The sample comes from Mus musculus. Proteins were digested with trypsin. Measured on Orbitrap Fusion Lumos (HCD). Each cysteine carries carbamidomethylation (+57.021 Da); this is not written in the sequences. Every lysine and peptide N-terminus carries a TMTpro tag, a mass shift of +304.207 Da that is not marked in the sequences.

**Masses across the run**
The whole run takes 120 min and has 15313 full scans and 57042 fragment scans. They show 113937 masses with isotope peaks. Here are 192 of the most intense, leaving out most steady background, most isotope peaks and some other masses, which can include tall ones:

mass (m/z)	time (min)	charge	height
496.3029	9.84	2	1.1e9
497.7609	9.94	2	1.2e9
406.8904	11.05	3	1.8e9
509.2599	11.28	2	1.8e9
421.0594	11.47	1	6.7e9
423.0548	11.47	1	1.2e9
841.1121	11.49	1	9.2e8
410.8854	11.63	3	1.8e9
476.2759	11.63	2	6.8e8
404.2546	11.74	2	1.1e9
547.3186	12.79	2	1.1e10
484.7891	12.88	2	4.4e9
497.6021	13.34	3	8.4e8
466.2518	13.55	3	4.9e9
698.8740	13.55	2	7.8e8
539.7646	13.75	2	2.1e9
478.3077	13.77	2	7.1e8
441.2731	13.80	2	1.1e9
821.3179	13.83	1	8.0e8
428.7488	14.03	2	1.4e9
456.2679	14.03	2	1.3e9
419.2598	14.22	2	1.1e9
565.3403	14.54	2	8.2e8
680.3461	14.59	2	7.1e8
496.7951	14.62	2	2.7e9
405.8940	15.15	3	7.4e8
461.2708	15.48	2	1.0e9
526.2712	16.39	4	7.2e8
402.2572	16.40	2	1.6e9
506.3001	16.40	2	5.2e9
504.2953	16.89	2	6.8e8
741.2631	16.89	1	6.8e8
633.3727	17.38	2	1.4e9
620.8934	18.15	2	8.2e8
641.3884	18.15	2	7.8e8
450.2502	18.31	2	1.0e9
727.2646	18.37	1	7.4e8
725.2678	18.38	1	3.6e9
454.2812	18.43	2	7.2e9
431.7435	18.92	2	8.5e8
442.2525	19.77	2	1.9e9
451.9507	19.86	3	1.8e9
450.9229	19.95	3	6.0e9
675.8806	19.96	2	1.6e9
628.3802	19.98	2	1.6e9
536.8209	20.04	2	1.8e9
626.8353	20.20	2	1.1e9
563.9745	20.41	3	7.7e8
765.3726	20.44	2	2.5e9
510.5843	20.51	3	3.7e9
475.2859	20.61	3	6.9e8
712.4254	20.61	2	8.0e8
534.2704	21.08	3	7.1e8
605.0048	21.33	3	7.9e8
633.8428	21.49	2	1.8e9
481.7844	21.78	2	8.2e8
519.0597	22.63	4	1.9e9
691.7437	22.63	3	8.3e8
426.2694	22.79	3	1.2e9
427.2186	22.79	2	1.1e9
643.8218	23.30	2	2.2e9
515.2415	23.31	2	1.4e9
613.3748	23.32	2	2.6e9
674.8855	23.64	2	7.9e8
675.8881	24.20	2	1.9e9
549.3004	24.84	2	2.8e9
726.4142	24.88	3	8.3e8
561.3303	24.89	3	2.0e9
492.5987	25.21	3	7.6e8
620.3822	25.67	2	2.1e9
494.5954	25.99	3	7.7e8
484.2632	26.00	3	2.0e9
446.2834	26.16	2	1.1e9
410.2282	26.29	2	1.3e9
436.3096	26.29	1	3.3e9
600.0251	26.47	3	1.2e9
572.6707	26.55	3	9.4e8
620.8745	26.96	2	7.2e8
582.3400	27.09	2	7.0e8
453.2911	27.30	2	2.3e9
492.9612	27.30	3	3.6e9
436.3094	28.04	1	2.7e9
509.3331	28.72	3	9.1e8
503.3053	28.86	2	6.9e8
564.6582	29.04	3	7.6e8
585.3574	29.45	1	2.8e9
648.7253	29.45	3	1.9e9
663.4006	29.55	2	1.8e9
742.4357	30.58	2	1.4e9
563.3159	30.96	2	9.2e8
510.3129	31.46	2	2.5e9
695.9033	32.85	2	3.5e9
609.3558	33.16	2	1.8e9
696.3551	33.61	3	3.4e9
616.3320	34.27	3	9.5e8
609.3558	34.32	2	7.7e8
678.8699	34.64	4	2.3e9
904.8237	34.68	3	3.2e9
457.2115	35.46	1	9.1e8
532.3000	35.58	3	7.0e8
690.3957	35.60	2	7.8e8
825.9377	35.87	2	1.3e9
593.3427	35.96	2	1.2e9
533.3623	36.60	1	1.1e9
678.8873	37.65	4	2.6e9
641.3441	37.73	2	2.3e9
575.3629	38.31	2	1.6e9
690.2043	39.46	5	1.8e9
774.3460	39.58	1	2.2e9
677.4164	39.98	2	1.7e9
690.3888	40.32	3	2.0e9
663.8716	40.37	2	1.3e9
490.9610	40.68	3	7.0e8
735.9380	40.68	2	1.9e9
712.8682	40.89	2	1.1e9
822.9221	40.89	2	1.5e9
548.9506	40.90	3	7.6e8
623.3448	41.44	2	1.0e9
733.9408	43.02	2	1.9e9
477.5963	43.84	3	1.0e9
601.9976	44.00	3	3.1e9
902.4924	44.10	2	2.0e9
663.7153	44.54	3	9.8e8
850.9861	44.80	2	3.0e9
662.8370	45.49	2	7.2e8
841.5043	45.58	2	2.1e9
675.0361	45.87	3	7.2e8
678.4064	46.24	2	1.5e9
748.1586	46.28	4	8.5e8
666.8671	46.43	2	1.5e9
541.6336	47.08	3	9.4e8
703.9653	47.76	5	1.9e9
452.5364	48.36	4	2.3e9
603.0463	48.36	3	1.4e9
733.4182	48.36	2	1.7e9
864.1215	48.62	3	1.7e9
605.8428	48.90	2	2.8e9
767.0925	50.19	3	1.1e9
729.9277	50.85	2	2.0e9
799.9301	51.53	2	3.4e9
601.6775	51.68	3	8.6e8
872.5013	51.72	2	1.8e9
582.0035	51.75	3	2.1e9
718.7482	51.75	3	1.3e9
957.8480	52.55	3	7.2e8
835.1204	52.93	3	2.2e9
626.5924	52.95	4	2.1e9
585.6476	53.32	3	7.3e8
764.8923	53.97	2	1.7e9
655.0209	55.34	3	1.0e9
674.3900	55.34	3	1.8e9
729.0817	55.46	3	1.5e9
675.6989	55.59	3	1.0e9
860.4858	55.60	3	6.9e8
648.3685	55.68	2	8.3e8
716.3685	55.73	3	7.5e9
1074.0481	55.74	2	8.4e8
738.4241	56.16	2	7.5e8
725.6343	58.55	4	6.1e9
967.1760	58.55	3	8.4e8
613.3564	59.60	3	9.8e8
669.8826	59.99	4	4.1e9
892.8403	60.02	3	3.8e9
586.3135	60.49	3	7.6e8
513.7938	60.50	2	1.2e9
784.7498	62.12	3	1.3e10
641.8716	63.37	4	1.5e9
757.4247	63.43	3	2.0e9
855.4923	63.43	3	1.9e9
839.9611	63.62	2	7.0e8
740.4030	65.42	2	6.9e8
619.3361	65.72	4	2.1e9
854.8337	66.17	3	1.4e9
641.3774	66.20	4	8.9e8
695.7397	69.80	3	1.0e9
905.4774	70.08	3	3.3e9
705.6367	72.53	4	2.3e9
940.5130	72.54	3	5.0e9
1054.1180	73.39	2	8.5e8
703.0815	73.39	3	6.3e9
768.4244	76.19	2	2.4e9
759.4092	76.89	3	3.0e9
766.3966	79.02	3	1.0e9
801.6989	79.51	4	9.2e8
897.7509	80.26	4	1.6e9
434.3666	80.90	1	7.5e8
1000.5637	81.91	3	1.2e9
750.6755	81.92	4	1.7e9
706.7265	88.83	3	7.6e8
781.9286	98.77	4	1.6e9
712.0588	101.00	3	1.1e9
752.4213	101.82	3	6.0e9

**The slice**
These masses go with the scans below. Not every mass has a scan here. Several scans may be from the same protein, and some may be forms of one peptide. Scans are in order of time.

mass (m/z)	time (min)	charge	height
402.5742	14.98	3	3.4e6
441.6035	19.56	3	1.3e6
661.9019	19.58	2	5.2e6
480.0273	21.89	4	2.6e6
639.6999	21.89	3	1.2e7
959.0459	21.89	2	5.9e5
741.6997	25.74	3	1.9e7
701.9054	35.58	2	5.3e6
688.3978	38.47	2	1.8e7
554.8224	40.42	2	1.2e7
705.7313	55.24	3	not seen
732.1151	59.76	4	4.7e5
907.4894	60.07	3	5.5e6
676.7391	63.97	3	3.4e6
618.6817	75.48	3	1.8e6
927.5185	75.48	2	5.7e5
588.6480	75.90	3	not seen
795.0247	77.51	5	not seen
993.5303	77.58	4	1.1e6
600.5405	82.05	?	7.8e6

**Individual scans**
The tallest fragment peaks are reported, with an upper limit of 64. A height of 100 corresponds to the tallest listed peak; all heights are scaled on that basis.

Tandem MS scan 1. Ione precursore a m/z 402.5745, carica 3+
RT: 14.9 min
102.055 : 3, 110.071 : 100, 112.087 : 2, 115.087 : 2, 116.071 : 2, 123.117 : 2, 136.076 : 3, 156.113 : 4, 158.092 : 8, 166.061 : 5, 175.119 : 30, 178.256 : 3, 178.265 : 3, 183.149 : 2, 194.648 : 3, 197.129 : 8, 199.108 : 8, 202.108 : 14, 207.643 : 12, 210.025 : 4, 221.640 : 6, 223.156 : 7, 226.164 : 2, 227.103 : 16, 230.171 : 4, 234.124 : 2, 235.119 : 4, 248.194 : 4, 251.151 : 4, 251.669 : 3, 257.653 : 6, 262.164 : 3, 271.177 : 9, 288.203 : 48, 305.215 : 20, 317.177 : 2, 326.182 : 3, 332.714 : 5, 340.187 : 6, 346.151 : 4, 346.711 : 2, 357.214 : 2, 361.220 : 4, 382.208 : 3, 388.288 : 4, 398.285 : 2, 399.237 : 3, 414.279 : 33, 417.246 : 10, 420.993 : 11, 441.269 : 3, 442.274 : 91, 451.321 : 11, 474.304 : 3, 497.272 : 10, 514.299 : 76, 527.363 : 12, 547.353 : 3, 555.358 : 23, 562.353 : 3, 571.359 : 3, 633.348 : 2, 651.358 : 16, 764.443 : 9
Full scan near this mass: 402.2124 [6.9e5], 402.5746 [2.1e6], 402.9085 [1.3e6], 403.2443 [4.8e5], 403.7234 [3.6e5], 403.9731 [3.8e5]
Ranked matches:
* HIHPELR (confident)
Protein: Xin actin-binding repeat-containing protein 1 (Xirp1, O70373) (or a close relative)
Fragment assignments: 102.055 [E immonium], 110.071 [H immonium], 112.087 [R-17 immonium], 158.092 [y1-17], 175.119 [y1], 199.108 [int. PE-28], 221.640 [b1(2+)], 223.156 [int. IH-28], 227.103 [int. PE], 235.119 [int. HP], 251.151 [int. IH], 257.653 [y4(2+)], 271.177 [y2-17], 288.203 [y2], 305.215 [whole tag], 317.177 [y5-18(2+)], 326.182 [y5(2+)], 340.187 [int. PEL], 346.711 [b3(2+)], 399.237 [y3-18], 414.279 [a1], 417.246 [y3], 442.274 [b1], 497.272 [y4-17], 514.299 [y4], 527.363 [a2], 555.358 [b2], 633.348 [y5-18], 651.358 [y5], 764.443 [y6]

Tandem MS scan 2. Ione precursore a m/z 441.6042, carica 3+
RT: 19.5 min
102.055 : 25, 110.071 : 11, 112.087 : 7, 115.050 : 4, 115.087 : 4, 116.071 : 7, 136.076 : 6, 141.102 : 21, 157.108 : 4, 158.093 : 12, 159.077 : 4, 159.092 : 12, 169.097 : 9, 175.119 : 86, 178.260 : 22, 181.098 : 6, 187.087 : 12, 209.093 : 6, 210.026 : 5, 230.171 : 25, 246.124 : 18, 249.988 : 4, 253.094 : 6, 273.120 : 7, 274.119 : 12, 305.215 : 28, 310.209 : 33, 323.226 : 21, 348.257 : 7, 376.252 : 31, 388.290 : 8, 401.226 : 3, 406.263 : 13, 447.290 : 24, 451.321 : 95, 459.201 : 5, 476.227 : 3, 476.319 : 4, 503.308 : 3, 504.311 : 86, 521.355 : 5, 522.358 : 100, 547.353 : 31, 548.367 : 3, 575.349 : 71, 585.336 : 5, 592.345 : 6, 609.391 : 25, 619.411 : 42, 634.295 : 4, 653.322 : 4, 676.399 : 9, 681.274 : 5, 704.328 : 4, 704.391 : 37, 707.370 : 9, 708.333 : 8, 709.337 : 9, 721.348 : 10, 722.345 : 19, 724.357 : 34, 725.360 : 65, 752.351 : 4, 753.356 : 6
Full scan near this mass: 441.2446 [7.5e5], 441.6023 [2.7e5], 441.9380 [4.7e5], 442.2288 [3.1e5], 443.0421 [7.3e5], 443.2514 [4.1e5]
Ranked matches:
* AAGAEPAK (confident)
Protein: UBX domain-containing protein 6 (Ubxn6, Q99PL6)
Fragment assignments: 102.055 [E immonium], 141.102 [int. PA-28], 169.097 [int. PA], 305.215 [whole tag], 310.209 [y3(2+)], 348.257 [a1], 376.252 [b1], 447.290 [b2], 451.321 [y1], 476.319 [a3], 504.311 [b3], 522.358 [y2], 547.353 [a4], 575.349 [b4], 619.411 [y3], 676.399 [a5], 704.391 [b5]

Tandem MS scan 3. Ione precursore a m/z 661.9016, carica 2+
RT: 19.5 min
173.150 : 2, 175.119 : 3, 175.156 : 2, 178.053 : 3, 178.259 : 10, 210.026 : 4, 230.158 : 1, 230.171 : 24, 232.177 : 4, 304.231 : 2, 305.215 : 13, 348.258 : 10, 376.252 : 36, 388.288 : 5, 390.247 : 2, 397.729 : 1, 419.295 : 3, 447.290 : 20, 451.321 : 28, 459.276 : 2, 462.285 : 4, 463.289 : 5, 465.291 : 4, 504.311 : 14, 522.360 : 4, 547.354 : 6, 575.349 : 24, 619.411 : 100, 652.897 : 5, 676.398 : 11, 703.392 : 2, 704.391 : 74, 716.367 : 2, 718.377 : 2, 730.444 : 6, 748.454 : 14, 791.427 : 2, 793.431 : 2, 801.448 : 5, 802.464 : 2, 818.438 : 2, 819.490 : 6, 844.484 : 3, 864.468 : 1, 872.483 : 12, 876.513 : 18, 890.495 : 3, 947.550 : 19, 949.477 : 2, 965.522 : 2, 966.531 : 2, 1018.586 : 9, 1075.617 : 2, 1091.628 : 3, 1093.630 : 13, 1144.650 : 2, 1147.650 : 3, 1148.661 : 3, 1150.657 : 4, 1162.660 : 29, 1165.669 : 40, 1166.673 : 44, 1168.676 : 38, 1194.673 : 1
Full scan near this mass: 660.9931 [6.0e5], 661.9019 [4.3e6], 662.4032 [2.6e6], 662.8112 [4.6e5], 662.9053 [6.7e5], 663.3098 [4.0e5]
The same neutral mass as scan 2, at another charge and at about the same time. Recurring here: that scan's b1, b2, b3, b4, b5, y1, y2 and y3.
Ranked matches:
* AAGAEPAK (confident)
Protein: UBX domain-containing protein 6 (Ubxn6, Q99PL6)
Fragment assignments: 305.215 [whole tag], 348.258 [a1], 376.252 [b1], 419.295 [a2], 447.290 [b2], 451.321 [y1], 504.311 [b3], 522.360 [y2], 547.354 [a4], 575.349 [b4], 619.411 [y3], 652.897 [precursor-18(2+)], 676.398 [a5], 704.391 [b5], 730.444 [y4-18], 748.454 [y4], 801.448 [b6], 802.464 [y5-17], 819.490 [y5], 844.484 [a7], 872.483 [b7], 876.513 [y6], 947.550 [y7]

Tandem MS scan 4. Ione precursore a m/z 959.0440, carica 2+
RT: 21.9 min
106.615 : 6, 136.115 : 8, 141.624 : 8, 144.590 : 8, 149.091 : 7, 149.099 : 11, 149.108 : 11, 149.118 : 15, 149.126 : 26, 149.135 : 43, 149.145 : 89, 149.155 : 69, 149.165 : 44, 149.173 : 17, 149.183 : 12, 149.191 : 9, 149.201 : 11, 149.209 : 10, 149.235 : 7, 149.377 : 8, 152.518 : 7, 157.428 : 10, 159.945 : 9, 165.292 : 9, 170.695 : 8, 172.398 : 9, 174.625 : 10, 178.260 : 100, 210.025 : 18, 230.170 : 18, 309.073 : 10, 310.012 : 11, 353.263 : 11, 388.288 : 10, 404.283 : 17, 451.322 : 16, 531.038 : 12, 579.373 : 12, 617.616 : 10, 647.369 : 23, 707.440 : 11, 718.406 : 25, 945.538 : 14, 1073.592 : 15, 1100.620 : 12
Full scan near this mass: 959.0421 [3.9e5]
Ranked matches:
* VQDAVQQHQQK (confident)
Protein: ATPase family AAA domain-containing protein 3A (Atad3a, Q925I1)
Fragment assignments: 404.283 [b1], 451.322 [y1], 579.373 [y2], 647.369 [b3], 707.440 [y3], 718.406 [b4], 945.538 [b6], 1073.592 [b7], 1100.620 [y6]

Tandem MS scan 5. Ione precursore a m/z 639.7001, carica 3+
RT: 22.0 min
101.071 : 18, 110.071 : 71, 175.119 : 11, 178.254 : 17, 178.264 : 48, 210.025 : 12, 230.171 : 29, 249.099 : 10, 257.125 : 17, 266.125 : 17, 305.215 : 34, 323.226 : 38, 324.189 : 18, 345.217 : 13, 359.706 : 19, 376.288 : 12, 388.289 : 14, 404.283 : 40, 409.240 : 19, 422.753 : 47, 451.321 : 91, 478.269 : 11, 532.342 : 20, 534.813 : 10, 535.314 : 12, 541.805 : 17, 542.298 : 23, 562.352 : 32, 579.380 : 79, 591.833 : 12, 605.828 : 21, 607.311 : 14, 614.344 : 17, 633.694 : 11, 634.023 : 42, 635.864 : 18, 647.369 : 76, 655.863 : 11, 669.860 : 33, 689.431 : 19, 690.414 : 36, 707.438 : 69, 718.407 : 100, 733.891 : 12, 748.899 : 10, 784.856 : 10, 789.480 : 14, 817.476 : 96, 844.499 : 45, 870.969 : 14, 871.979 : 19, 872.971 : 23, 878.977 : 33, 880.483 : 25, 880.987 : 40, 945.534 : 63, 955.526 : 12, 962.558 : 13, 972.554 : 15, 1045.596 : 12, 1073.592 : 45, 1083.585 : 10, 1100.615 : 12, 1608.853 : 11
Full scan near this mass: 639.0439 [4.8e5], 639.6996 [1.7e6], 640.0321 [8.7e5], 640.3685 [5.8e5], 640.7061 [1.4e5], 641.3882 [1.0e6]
Same neutral mass as scan 4, at another charge and at about the same time. The peaks in common include scan 4's b3, b4, b6, b7, y1, y2, y3 and y6.
Ranked matches:
* VQDAVQQHQQK (confident)
Protein: ATPase family AAA domain-containing protein 3A (Atad3a, Q925I1)
Fragment assignments: 101.071 [Q immonium], 110.071 [H immonium], 257.125 [int. QQ], 266.125 [int. QH], 305.215 [whole tag], 376.288 [a1], 404.283 [b1], 422.753 [y4(2+)], 451.321 [y1], 478.269 [y5-17(2+)], 532.342 [b2], 542.298 [y6-17(2+)], 562.352 [y2-17], 579.380 [y2], 591.833 [y7-17(2+)], 605.828 [b8(2+)], 633.694 [precursor-18(3+)], 634.023 [precursor-17(3+)], 635.864 [y8(2+)], 647.369 [b3], 669.860 [b9(2+)], 689.431 [y3-18], 690.414 [y3-17], 707.438 [y3], 718.407 [b4], 733.891 [b10(2+)], 748.899 [y10-17(2+)], 789.480 [a5], 817.476 [b5], 844.499 [y4], 945.534 [b6], 955.526 [y5-17], 972.554 [y5], 1045.596 [a7], 1073.592 [b7], 1083.585 [y6-17], 1100.615 [y6]

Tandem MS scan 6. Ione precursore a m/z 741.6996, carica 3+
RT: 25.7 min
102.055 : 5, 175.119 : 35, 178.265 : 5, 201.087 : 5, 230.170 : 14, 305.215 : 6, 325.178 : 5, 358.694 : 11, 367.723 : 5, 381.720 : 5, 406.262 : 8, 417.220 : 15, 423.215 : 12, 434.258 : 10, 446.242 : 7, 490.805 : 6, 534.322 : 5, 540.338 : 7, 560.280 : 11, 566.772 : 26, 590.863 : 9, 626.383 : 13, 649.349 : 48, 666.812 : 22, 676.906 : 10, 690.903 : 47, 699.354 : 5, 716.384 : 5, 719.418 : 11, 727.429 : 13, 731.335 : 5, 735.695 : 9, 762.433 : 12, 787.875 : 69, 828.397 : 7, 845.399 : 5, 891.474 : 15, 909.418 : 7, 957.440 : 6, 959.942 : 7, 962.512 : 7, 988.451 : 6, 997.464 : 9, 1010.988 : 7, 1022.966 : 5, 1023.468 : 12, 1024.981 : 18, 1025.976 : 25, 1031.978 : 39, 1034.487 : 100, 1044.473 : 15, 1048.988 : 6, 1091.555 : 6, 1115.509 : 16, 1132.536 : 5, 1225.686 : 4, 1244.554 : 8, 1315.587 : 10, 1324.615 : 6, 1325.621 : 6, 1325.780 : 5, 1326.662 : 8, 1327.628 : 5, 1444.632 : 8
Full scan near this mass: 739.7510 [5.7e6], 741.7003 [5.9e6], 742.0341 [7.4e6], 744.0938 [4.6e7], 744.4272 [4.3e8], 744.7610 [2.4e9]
Ranked matches:
* TQDIEAEASEERQQER (confident)
Protein: Isoform 2 of Sarcalumenin (Srl, Q7TQ48-1)
Fragment assignments: 102.055 [E immonium], 175.119 [y1], 201.087 [int. EA], 305.215 [whole tag], 358.694 [y5(2+)], 406.262 [b1], 423.215 [y6(2+)], 534.322 [b2], 560.280 [y4], 566.772 [y9(2+)], 649.349 [b3], 666.812 [y11(2+)], 699.354 [y5-17], 716.384 [y5], 731.335 [y12(2+)], 735.695 [precursor-18(3+)], 762.433 [b4], 787.875 [y13(2+)], 828.397 [y6-17], 891.474 [b5], 909.418 [y15(2+)], 957.440 [y7-17], 962.512 [b6], 1024.981 [b15(2+)], 1044.473 [y8-17], 1091.555 [b7], 1115.509 [y9-17], 1132.536 [y9], 1244.554 [y10-17], 1315.587 [y11-17], 1444.632 [y12-17]

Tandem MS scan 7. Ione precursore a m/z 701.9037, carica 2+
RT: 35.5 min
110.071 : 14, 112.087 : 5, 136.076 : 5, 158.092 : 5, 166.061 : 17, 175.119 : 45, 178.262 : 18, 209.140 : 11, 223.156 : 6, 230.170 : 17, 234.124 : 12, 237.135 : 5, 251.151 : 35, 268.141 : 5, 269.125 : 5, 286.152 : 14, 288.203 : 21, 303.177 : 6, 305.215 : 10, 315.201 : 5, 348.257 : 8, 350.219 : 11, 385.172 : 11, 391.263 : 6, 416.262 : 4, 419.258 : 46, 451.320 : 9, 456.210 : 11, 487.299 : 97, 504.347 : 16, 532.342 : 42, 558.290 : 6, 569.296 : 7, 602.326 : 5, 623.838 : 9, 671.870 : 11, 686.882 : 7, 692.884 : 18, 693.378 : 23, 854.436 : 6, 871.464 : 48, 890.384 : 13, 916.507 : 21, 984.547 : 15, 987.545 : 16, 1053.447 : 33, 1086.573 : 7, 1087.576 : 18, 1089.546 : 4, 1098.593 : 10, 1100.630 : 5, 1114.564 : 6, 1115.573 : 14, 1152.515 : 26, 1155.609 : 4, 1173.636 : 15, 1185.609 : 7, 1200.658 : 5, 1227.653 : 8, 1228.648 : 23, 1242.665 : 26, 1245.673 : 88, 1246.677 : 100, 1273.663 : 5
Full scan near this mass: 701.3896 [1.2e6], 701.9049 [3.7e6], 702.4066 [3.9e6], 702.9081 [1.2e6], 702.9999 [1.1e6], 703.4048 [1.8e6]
Ranked matches:
* NLPATDAIQR (confident)
Protein: Extracellular matrix protein 1 (Ecm1, Q61508)
Fragment assignments: 112.087 [R-17 immonium], 158.092 [y1-17], 175.119 [y1], 286.152 [y2-17], 303.177 [y2], 305.215 [whole tag], 385.172 [int. PATD], 391.263 [a1], 416.262 [y3], 419.258 [b1], 456.210 [int. PATDA], 487.299 [y4], 504.347 [a2], 532.342 [b2], 569.296 [int. PATDAI], 602.326 [y5], 854.436 [y8-17], 871.464 [y8], 916.507 [b6], 984.547 [y9], 987.545 [b7], 1100.630 [b8]

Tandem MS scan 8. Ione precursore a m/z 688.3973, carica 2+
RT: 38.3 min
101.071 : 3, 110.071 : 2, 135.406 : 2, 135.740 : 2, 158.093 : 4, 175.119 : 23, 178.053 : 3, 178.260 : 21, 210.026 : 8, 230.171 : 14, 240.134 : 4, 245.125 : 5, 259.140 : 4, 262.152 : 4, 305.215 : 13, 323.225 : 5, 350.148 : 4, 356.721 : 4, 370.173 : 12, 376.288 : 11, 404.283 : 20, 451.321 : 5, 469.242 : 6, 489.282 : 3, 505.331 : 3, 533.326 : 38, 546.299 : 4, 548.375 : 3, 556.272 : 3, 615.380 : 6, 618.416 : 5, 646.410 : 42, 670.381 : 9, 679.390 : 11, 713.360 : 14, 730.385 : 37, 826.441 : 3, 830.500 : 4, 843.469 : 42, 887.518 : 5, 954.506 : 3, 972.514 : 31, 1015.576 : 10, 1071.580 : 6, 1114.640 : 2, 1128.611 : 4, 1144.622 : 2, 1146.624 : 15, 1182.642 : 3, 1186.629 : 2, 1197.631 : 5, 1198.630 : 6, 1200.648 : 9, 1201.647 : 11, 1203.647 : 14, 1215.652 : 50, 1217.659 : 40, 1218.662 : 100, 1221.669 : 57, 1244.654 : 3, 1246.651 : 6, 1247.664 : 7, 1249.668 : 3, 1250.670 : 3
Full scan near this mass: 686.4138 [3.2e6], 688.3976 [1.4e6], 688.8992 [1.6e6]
Ranked matches:
* VEIPSGQVSR (confident)
Protein: Xin actin-binding repeat-containing protein 1 (Xirp1, O70373)
Fragment assignments: 101.071 [Q immonium], 158.093 [y1-17], 175.119 [y1], 245.125 [y2-17], 262.152 [y2], 305.215 [whole tag], 370.173 [int. PSGQ], 376.288 [a1], 404.283 [b1], 469.242 [int. PSGQV], 489.282 [y4], 505.331 [a2], 533.326 [b2], 546.299 [y5], 556.272 [int. PSGQVS], 618.416 [a3], 646.410 [b3], 679.390 [precursor-18(2+)], 713.360 [y7-17], 730.385 [y7], 826.441 [y8-17], 830.500 [b5], 843.469 [y8], 887.518 [b6], 954.506 [y9-18], 972.514 [y9], 1015.576 [b7], 1114.640 [b8]

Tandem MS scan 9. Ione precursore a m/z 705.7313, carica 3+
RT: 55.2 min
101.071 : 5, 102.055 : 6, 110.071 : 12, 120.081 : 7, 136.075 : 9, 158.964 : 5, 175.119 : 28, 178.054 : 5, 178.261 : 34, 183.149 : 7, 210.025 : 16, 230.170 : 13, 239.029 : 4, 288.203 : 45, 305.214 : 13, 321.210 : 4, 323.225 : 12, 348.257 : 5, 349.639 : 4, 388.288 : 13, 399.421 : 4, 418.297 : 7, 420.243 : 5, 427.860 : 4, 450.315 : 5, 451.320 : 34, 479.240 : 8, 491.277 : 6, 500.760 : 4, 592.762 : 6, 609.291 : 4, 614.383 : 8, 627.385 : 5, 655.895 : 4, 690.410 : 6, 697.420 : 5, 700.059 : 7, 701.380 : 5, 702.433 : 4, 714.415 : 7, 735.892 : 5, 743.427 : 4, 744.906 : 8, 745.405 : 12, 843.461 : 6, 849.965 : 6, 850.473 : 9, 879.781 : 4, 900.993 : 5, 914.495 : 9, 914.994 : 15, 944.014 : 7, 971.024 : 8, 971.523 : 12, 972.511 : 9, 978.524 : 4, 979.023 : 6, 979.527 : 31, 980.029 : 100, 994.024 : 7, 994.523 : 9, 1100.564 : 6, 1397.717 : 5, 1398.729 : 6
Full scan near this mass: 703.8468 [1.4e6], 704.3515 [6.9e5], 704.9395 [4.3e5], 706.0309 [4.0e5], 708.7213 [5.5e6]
Ranked matches:
* LGSRPSIQEQ(deam)SPLELR (fairly confident)
* LGSRPSIQ(deam)EQSPLELR (doubtful)
Protein: Xin actin-binding repeat-containing protein 1 (Xirp1, O70373)
Fragment assignments (best match): 101.071 [Q immonium], 102.055 [E immonium], 175.119 [y1], 288.203 [y2], 305.214 [whole tag], 418.297 [b1], 627.385 [y5], 700.059 [precursor-17(3+)], 701.380 [b10(2+)], 714.415 [y6], 735.892 [b11-18(2+)], 744.906 [b11(2+)], 745.405 [b11(2+) M+1], 843.461 [y7], 849.965 [b13(2+)], 850.473 [b13(2+) M+1], 914.495 [b14(2+)], 914.994 [b14(2+) M+1], 971.024 [b15(2+)], 971.523 [b15(2+) M+1], 972.511 [y8], 1100.564 [y9], 1397.717 [y12], 1398.729 [y12 M+1]

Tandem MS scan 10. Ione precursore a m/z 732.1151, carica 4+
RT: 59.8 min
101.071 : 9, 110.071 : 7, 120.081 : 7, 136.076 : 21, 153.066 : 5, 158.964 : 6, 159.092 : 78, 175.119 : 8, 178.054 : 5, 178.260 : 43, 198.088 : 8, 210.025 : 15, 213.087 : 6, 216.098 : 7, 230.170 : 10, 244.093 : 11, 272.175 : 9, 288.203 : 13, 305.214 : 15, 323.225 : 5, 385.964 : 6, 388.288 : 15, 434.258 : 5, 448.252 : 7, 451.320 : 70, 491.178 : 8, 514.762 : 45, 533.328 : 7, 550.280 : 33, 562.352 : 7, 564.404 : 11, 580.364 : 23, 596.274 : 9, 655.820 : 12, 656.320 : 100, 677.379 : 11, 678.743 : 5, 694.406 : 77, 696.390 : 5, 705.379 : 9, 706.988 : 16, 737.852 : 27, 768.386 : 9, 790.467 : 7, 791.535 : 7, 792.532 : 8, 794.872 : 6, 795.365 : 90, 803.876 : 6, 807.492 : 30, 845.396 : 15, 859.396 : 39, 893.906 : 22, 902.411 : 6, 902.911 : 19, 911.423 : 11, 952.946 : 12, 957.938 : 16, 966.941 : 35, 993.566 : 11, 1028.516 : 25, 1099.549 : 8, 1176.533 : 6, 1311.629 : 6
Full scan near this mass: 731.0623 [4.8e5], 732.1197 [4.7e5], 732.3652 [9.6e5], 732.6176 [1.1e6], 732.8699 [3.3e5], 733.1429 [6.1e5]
Ranked matches:
* RYTMGDAPDYDQSQWLNEK (confident)
Protein: Glutathione S-transferase Mu 7 (Gstm7, Q80W21)
Fragment assignments: 101.071 [Q immonium], 136.076 [Y immonium], 159.092 [W immonium], 198.088 [int. QS-18], 213.087 [int. PD], 216.098 [int. QS], 244.093 [int. DQ], 305.214 [whole tag], 451.320 [y1], 491.178 [int. PDYD], 514.762 [b6(2+)], 550.280 [b7(2+)], 562.352 [y2-18], 580.364 [y2], 656.320 [b9(2+)], 677.379 [y3-17], 694.406 [y3], 737.852 [b10(2+)], 790.467 [y4-17], 795.365 [b11(2+)], 807.492 [y4], 859.396 [b12(2+)], 893.906 [b13-18(2+)], 902.911 [b13(2+)], 957.938 [b14-18(2+)], 966.941 [b14(2+)], 993.566 [y5], 1028.516 [b6], 1099.549 [b7], 1311.629 [b9]

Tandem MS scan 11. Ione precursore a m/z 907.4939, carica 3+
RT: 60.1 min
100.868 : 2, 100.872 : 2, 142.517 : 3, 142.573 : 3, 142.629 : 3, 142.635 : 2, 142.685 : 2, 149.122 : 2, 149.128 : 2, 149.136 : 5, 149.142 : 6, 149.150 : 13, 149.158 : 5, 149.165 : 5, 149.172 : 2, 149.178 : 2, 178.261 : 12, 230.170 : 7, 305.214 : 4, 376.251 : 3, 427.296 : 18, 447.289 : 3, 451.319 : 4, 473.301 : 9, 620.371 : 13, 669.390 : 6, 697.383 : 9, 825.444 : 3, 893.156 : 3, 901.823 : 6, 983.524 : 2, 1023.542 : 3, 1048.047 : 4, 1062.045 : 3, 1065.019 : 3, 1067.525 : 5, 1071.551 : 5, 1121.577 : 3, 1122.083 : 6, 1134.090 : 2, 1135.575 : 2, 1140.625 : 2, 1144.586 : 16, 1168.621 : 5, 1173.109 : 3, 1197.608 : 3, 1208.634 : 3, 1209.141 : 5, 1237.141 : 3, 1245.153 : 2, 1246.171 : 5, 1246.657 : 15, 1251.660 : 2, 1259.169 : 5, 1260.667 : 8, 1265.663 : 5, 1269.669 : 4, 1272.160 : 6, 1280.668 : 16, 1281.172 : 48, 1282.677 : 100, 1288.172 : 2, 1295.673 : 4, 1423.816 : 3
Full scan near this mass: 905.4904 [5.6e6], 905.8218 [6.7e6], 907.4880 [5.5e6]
Ranked matches: none found

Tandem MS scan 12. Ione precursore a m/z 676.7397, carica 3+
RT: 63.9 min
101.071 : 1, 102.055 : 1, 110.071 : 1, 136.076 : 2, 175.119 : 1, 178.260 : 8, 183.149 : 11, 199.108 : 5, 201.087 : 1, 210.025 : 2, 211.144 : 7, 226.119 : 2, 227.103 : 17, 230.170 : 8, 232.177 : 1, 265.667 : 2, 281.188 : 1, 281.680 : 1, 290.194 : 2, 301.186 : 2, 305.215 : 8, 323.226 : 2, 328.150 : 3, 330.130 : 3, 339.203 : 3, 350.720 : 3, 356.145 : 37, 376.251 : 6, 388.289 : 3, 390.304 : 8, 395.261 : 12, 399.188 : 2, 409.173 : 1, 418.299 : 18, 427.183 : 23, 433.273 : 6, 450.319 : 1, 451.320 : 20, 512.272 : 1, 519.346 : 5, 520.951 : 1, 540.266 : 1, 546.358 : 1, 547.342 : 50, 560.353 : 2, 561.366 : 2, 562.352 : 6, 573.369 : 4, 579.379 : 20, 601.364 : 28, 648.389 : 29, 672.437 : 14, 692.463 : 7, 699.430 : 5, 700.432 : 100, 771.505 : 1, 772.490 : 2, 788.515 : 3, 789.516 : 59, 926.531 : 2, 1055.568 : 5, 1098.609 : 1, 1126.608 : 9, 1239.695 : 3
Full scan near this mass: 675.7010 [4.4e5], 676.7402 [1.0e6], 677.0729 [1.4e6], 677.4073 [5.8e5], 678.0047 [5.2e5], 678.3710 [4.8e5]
Ranked matches:
* AGPAVPQ(deam)EAIPLQK (confident)
Protein: Extracellular matrix protein 1 (Ecm1, Q61508)
Fragment assignments: 101.071 [Q immonium], 102.055 [E immonium], 183.149 [int. IP-28], 199.108 [int. PQ(deam)-28], 201.087 [int. EA], 211.144 [int. IP], 226.119 [int. GPA], 227.103 [int. PQ(deam)], 281.680 [y2-17(2+)], 290.194 [y2(2+)], 305.215 [whole tag], 330.130 [int. Q(deam)EA], 339.203 [int. PLQ], 356.145 [int. PQ(deam)E], 376.251 [b1], 395.261 [y4(2+)], 427.183 [int. PQ(deam)EA], 433.273 [b2], 451.320 [y1], 540.266 [int. PQ(deam)EAI], 561.366 [y2-18], 562.352 [y2-17], 573.369 [a4], 579.379 [y2], 601.364 [b4], 672.437 [a5], 692.463 [y3], 700.432 [b5], 771.505 [y4-18], 772.490 [y4-17], 789.516 [y4], 926.531 [b7], 1055.568 [b8], 1098.609 [a9], 1126.608 [b9], 1239.695 [b10]

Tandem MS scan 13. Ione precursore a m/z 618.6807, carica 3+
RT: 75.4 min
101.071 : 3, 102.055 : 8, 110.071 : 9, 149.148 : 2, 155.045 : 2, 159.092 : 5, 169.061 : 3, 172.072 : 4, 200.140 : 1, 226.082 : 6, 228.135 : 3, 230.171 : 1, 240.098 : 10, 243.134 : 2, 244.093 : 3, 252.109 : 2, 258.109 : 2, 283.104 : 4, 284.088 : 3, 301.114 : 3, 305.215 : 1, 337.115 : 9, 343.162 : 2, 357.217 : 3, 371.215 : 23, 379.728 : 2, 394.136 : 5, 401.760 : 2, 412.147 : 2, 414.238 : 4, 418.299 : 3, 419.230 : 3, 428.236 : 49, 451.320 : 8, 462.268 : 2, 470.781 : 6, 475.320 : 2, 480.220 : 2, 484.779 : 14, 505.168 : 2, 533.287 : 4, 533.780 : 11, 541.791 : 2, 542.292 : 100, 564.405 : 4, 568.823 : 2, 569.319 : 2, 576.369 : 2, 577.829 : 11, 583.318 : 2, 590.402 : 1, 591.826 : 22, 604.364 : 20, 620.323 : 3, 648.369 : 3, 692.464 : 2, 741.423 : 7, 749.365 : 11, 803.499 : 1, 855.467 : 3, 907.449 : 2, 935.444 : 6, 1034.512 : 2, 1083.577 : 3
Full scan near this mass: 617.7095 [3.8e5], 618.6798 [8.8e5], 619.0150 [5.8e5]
Ranked matches:
* DAEEWVQQLK (fairly confident)
Protein: Src kinase-associated phosphoprotein 2 (Skap2, Q3UND0)
Fragment assignments: 101.071 [Q immonium], 102.055 [E immonium], 159.092 [W immonium], 305.215 [whole tag], 451.320 [y1], 564.405 [y2], 620.323 [b3], 692.464 [y3], 749.365 [b4], 803.499 [y4-17], 907.449 [a5], 935.444 [b5], 1034.512 [b6]

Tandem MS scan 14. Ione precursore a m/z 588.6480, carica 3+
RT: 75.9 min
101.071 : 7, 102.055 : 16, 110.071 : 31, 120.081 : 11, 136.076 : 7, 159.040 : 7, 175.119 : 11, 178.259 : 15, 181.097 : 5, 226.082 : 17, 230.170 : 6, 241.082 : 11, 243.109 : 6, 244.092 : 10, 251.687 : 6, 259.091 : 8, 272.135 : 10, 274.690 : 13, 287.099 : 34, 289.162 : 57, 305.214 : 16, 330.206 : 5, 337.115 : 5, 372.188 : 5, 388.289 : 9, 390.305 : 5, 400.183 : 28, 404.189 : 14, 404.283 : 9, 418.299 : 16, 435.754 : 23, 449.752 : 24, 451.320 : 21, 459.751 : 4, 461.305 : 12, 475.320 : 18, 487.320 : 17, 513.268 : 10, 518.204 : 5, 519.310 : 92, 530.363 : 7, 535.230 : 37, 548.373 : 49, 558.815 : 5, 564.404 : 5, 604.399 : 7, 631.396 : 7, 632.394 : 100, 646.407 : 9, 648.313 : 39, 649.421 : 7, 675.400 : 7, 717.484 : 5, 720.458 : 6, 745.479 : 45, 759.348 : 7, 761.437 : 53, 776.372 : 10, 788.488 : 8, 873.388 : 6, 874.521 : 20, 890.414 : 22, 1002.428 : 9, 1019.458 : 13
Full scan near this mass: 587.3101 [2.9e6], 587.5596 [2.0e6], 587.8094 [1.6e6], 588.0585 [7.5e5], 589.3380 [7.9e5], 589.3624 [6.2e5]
Ranked matches:
* VDILENQLMDNR (confident)
Protein: Glutathione S-transferase Mu 7 (Gstm7, Q80W21)
Fragment assignments: 101.071 [Q immonium], 102.055 [E immonium], 175.119 [y1], 226.082 [int. EN-18], 243.109 [int. NQ], 244.092 [int. EN], 272.135 [y2-17], 289.162 [y2], 305.214 [whole tag], 404.189 [y3], 404.283 [b1], 518.204 [y4-17], 519.310 [b2], 535.230 [y4], 604.399 [a3], 632.394 [b3], 648.313 [y5], 717.484 [a4], 745.479 [b4], 759.348 [y6-17], 776.372 [y6], 873.388 [y7-17], 874.521 [b5], 890.414 [y7], 1002.428 [y8-17], 1019.458 [y8]

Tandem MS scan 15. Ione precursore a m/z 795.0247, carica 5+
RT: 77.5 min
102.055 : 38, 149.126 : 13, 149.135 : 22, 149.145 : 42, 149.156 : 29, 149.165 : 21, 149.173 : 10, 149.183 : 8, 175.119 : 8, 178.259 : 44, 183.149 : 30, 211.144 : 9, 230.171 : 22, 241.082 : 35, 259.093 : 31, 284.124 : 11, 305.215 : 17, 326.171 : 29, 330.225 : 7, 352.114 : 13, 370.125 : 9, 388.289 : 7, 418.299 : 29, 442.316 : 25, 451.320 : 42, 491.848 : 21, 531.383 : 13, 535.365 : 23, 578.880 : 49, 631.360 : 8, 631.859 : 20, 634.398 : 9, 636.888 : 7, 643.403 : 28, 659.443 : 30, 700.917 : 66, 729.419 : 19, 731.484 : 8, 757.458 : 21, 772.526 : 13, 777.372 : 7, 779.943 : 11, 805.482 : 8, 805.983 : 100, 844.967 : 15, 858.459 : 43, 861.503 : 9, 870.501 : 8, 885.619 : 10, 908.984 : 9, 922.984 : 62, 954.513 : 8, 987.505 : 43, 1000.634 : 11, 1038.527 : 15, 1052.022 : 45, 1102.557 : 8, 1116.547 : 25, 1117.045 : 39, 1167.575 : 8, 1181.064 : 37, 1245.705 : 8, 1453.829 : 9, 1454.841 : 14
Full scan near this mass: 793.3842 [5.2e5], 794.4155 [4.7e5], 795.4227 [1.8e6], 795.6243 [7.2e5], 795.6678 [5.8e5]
Ranked matches:
* LLQIIDRDGEEEEEEEEPLDESSVKK (confident)
Protein: Beta-catenin-like protein 1 (Ctnnbl1, Q9CWL8)
Fragment assignments: 102.055 [E immonium], 183.149 [int. PL-28], 211.144 [int. PL], 241.082 [int. EE-18], 259.093 [int. EE], 305.215 [whole tag], 326.171 [int. PLD], 418.299 [b1], 442.316 [y2(2+)], 451.320 [y1], 491.848 [y3(2+)], 531.383 [b2], 535.365 [y4(2+)], 634.398 [y6-18(2+)], 643.403 [y6(2+)], 659.443 [b3], 700.917 [y7(2+)], 729.419 [b10(2+)], 757.458 [y8(2+)], 772.526 [b4], 805.983 [y9(2+)], 858.459 [b12(2+)], 861.503 [y10-18(2+)], 870.501 [y10(2+)], 885.619 [b5], 922.984 [b13(2+)], 987.505 [b14(2+)], 1000.634 [b6], 1052.022 [b15(2+)], 1116.547 [b16(2+)], 1117.045 [b16(2+) M+1], 1181.064 [b17(2+)]

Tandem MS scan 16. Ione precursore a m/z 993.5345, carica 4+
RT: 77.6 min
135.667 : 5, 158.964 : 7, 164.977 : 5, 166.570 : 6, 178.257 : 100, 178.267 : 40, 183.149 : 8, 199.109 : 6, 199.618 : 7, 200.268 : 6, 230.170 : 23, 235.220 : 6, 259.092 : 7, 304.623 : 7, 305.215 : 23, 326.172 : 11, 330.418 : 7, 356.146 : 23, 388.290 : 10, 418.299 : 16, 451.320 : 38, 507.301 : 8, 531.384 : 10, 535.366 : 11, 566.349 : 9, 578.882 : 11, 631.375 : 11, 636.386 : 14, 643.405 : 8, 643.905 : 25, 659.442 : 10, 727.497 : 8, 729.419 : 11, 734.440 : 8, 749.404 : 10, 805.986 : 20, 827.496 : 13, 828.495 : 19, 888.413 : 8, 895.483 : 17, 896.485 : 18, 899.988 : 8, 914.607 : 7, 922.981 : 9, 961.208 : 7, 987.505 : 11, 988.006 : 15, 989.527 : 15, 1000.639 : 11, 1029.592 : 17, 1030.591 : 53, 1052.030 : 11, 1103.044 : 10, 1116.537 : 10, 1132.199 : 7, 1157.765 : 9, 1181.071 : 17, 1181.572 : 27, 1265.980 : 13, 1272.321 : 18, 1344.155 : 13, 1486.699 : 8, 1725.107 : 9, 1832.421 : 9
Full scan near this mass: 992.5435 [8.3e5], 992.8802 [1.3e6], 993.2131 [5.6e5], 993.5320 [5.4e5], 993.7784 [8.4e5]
The same neutral mass as scan 15, at another charge and at about the same time. Shared peaks include scan 15's b13(2+), b14(2+), b15(2+), b17(2+), y1, y4(2+), y6(2+) and y9(2+).
Ranked matches:
* LLQIIDRDGEEEEEEEEPLDESSVKK (fairly confident)
Protein: Beta-catenin-like protein 1 (Ctnnbl1, Q9CWL8)
Fragment assignments: 305.215 [whole tag], 326.172 [int. PLD], 356.146 [int. EEP], 418.299 [b1], 451.320 [y1], 531.384 [b2], 535.366 [y4(2+)], 636.386 [b8(2+)], 643.405 [y6(2+)], 659.442 [b3], 729.419 [b10(2+)], 805.986 [y9(2+)], 922.981 [b13(2+)], 987.505 [b14(2+)], 988.006 [b14(2+) M+1], 1000.639 [b6], 1052.030 [b15(2+)], 1181.071 [b17(2+)], 1181.572 [b17(2+) M+1], 1486.699 [b23-17(2+)]

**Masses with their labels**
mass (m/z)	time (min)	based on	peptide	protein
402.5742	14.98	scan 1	HIHPELR	Xirp1 (or a close relative)
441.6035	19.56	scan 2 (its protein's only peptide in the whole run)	AAGAEPAK	Ubxn6 (rests on one peptide)
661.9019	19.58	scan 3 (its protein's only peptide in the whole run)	AAGAEPAK	Ubxn6 (rests on one peptide)
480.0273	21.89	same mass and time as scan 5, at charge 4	VQDAVQQHQQK	Atad3a
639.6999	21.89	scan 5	VQDAVQQHQQK	Atad3a
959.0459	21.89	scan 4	VQDAVQQHQQK	Atad3a
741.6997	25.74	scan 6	TQDIEAEASEERQQER	Srl
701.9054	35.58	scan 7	NLPATDAIQR	Ecm1
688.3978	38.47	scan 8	VEIPSGQVSR	Xirp1
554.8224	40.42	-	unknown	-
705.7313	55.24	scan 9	LGSRPSIQEQ(deam)SPLELR (site uncertain)	Xirp1
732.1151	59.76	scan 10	RYTMGDAPDYDQSQWLNEK	Gstm7
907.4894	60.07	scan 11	unknown	-
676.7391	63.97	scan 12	AGPAVPQ(deam)EAIPLQK	Ecm1
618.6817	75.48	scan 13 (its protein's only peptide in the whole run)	DAEEWVQQLK	Skap2 (rests on one peptide)
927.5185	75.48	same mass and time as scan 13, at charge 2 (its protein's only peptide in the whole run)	DAEEWVQQLK	Skap2 (rests on one peptide)
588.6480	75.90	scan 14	VDILENQLMDNR	Gstm7
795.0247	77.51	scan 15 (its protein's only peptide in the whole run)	LLQIIDRDGEEEEEEEEPLDESSVKK	Ctnnbl1 (rests on one peptide)
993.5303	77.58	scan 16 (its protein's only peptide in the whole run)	LLQIIDRDGEEEEEEEEPLDESSVKK	Ctnnbl1 (rests on one peptide)
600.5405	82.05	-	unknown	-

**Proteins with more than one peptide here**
- Scans 1, 8 and 9: 3 peptides of Xin actin-binding repeat-containing protein 1 (Xirp1, O70373). These scans cover residues 60-66, 203-218 and 690-699 of its 1129 residues. 1 of the peptides could also come from a close relative.
- Scans 7 and 12: 2 peptides of Extracellular matrix protein 1 (Ecm1, Q61508). These scans cover residues 107-120 and 343-352 of its 559 residues.
- Scans 10 and 14: 2 peptides of Glutathione S-transferase Mu 7 (Gstm7, Q80W21). These scans cover residues 32-50 and 97-108 of its 218 residues.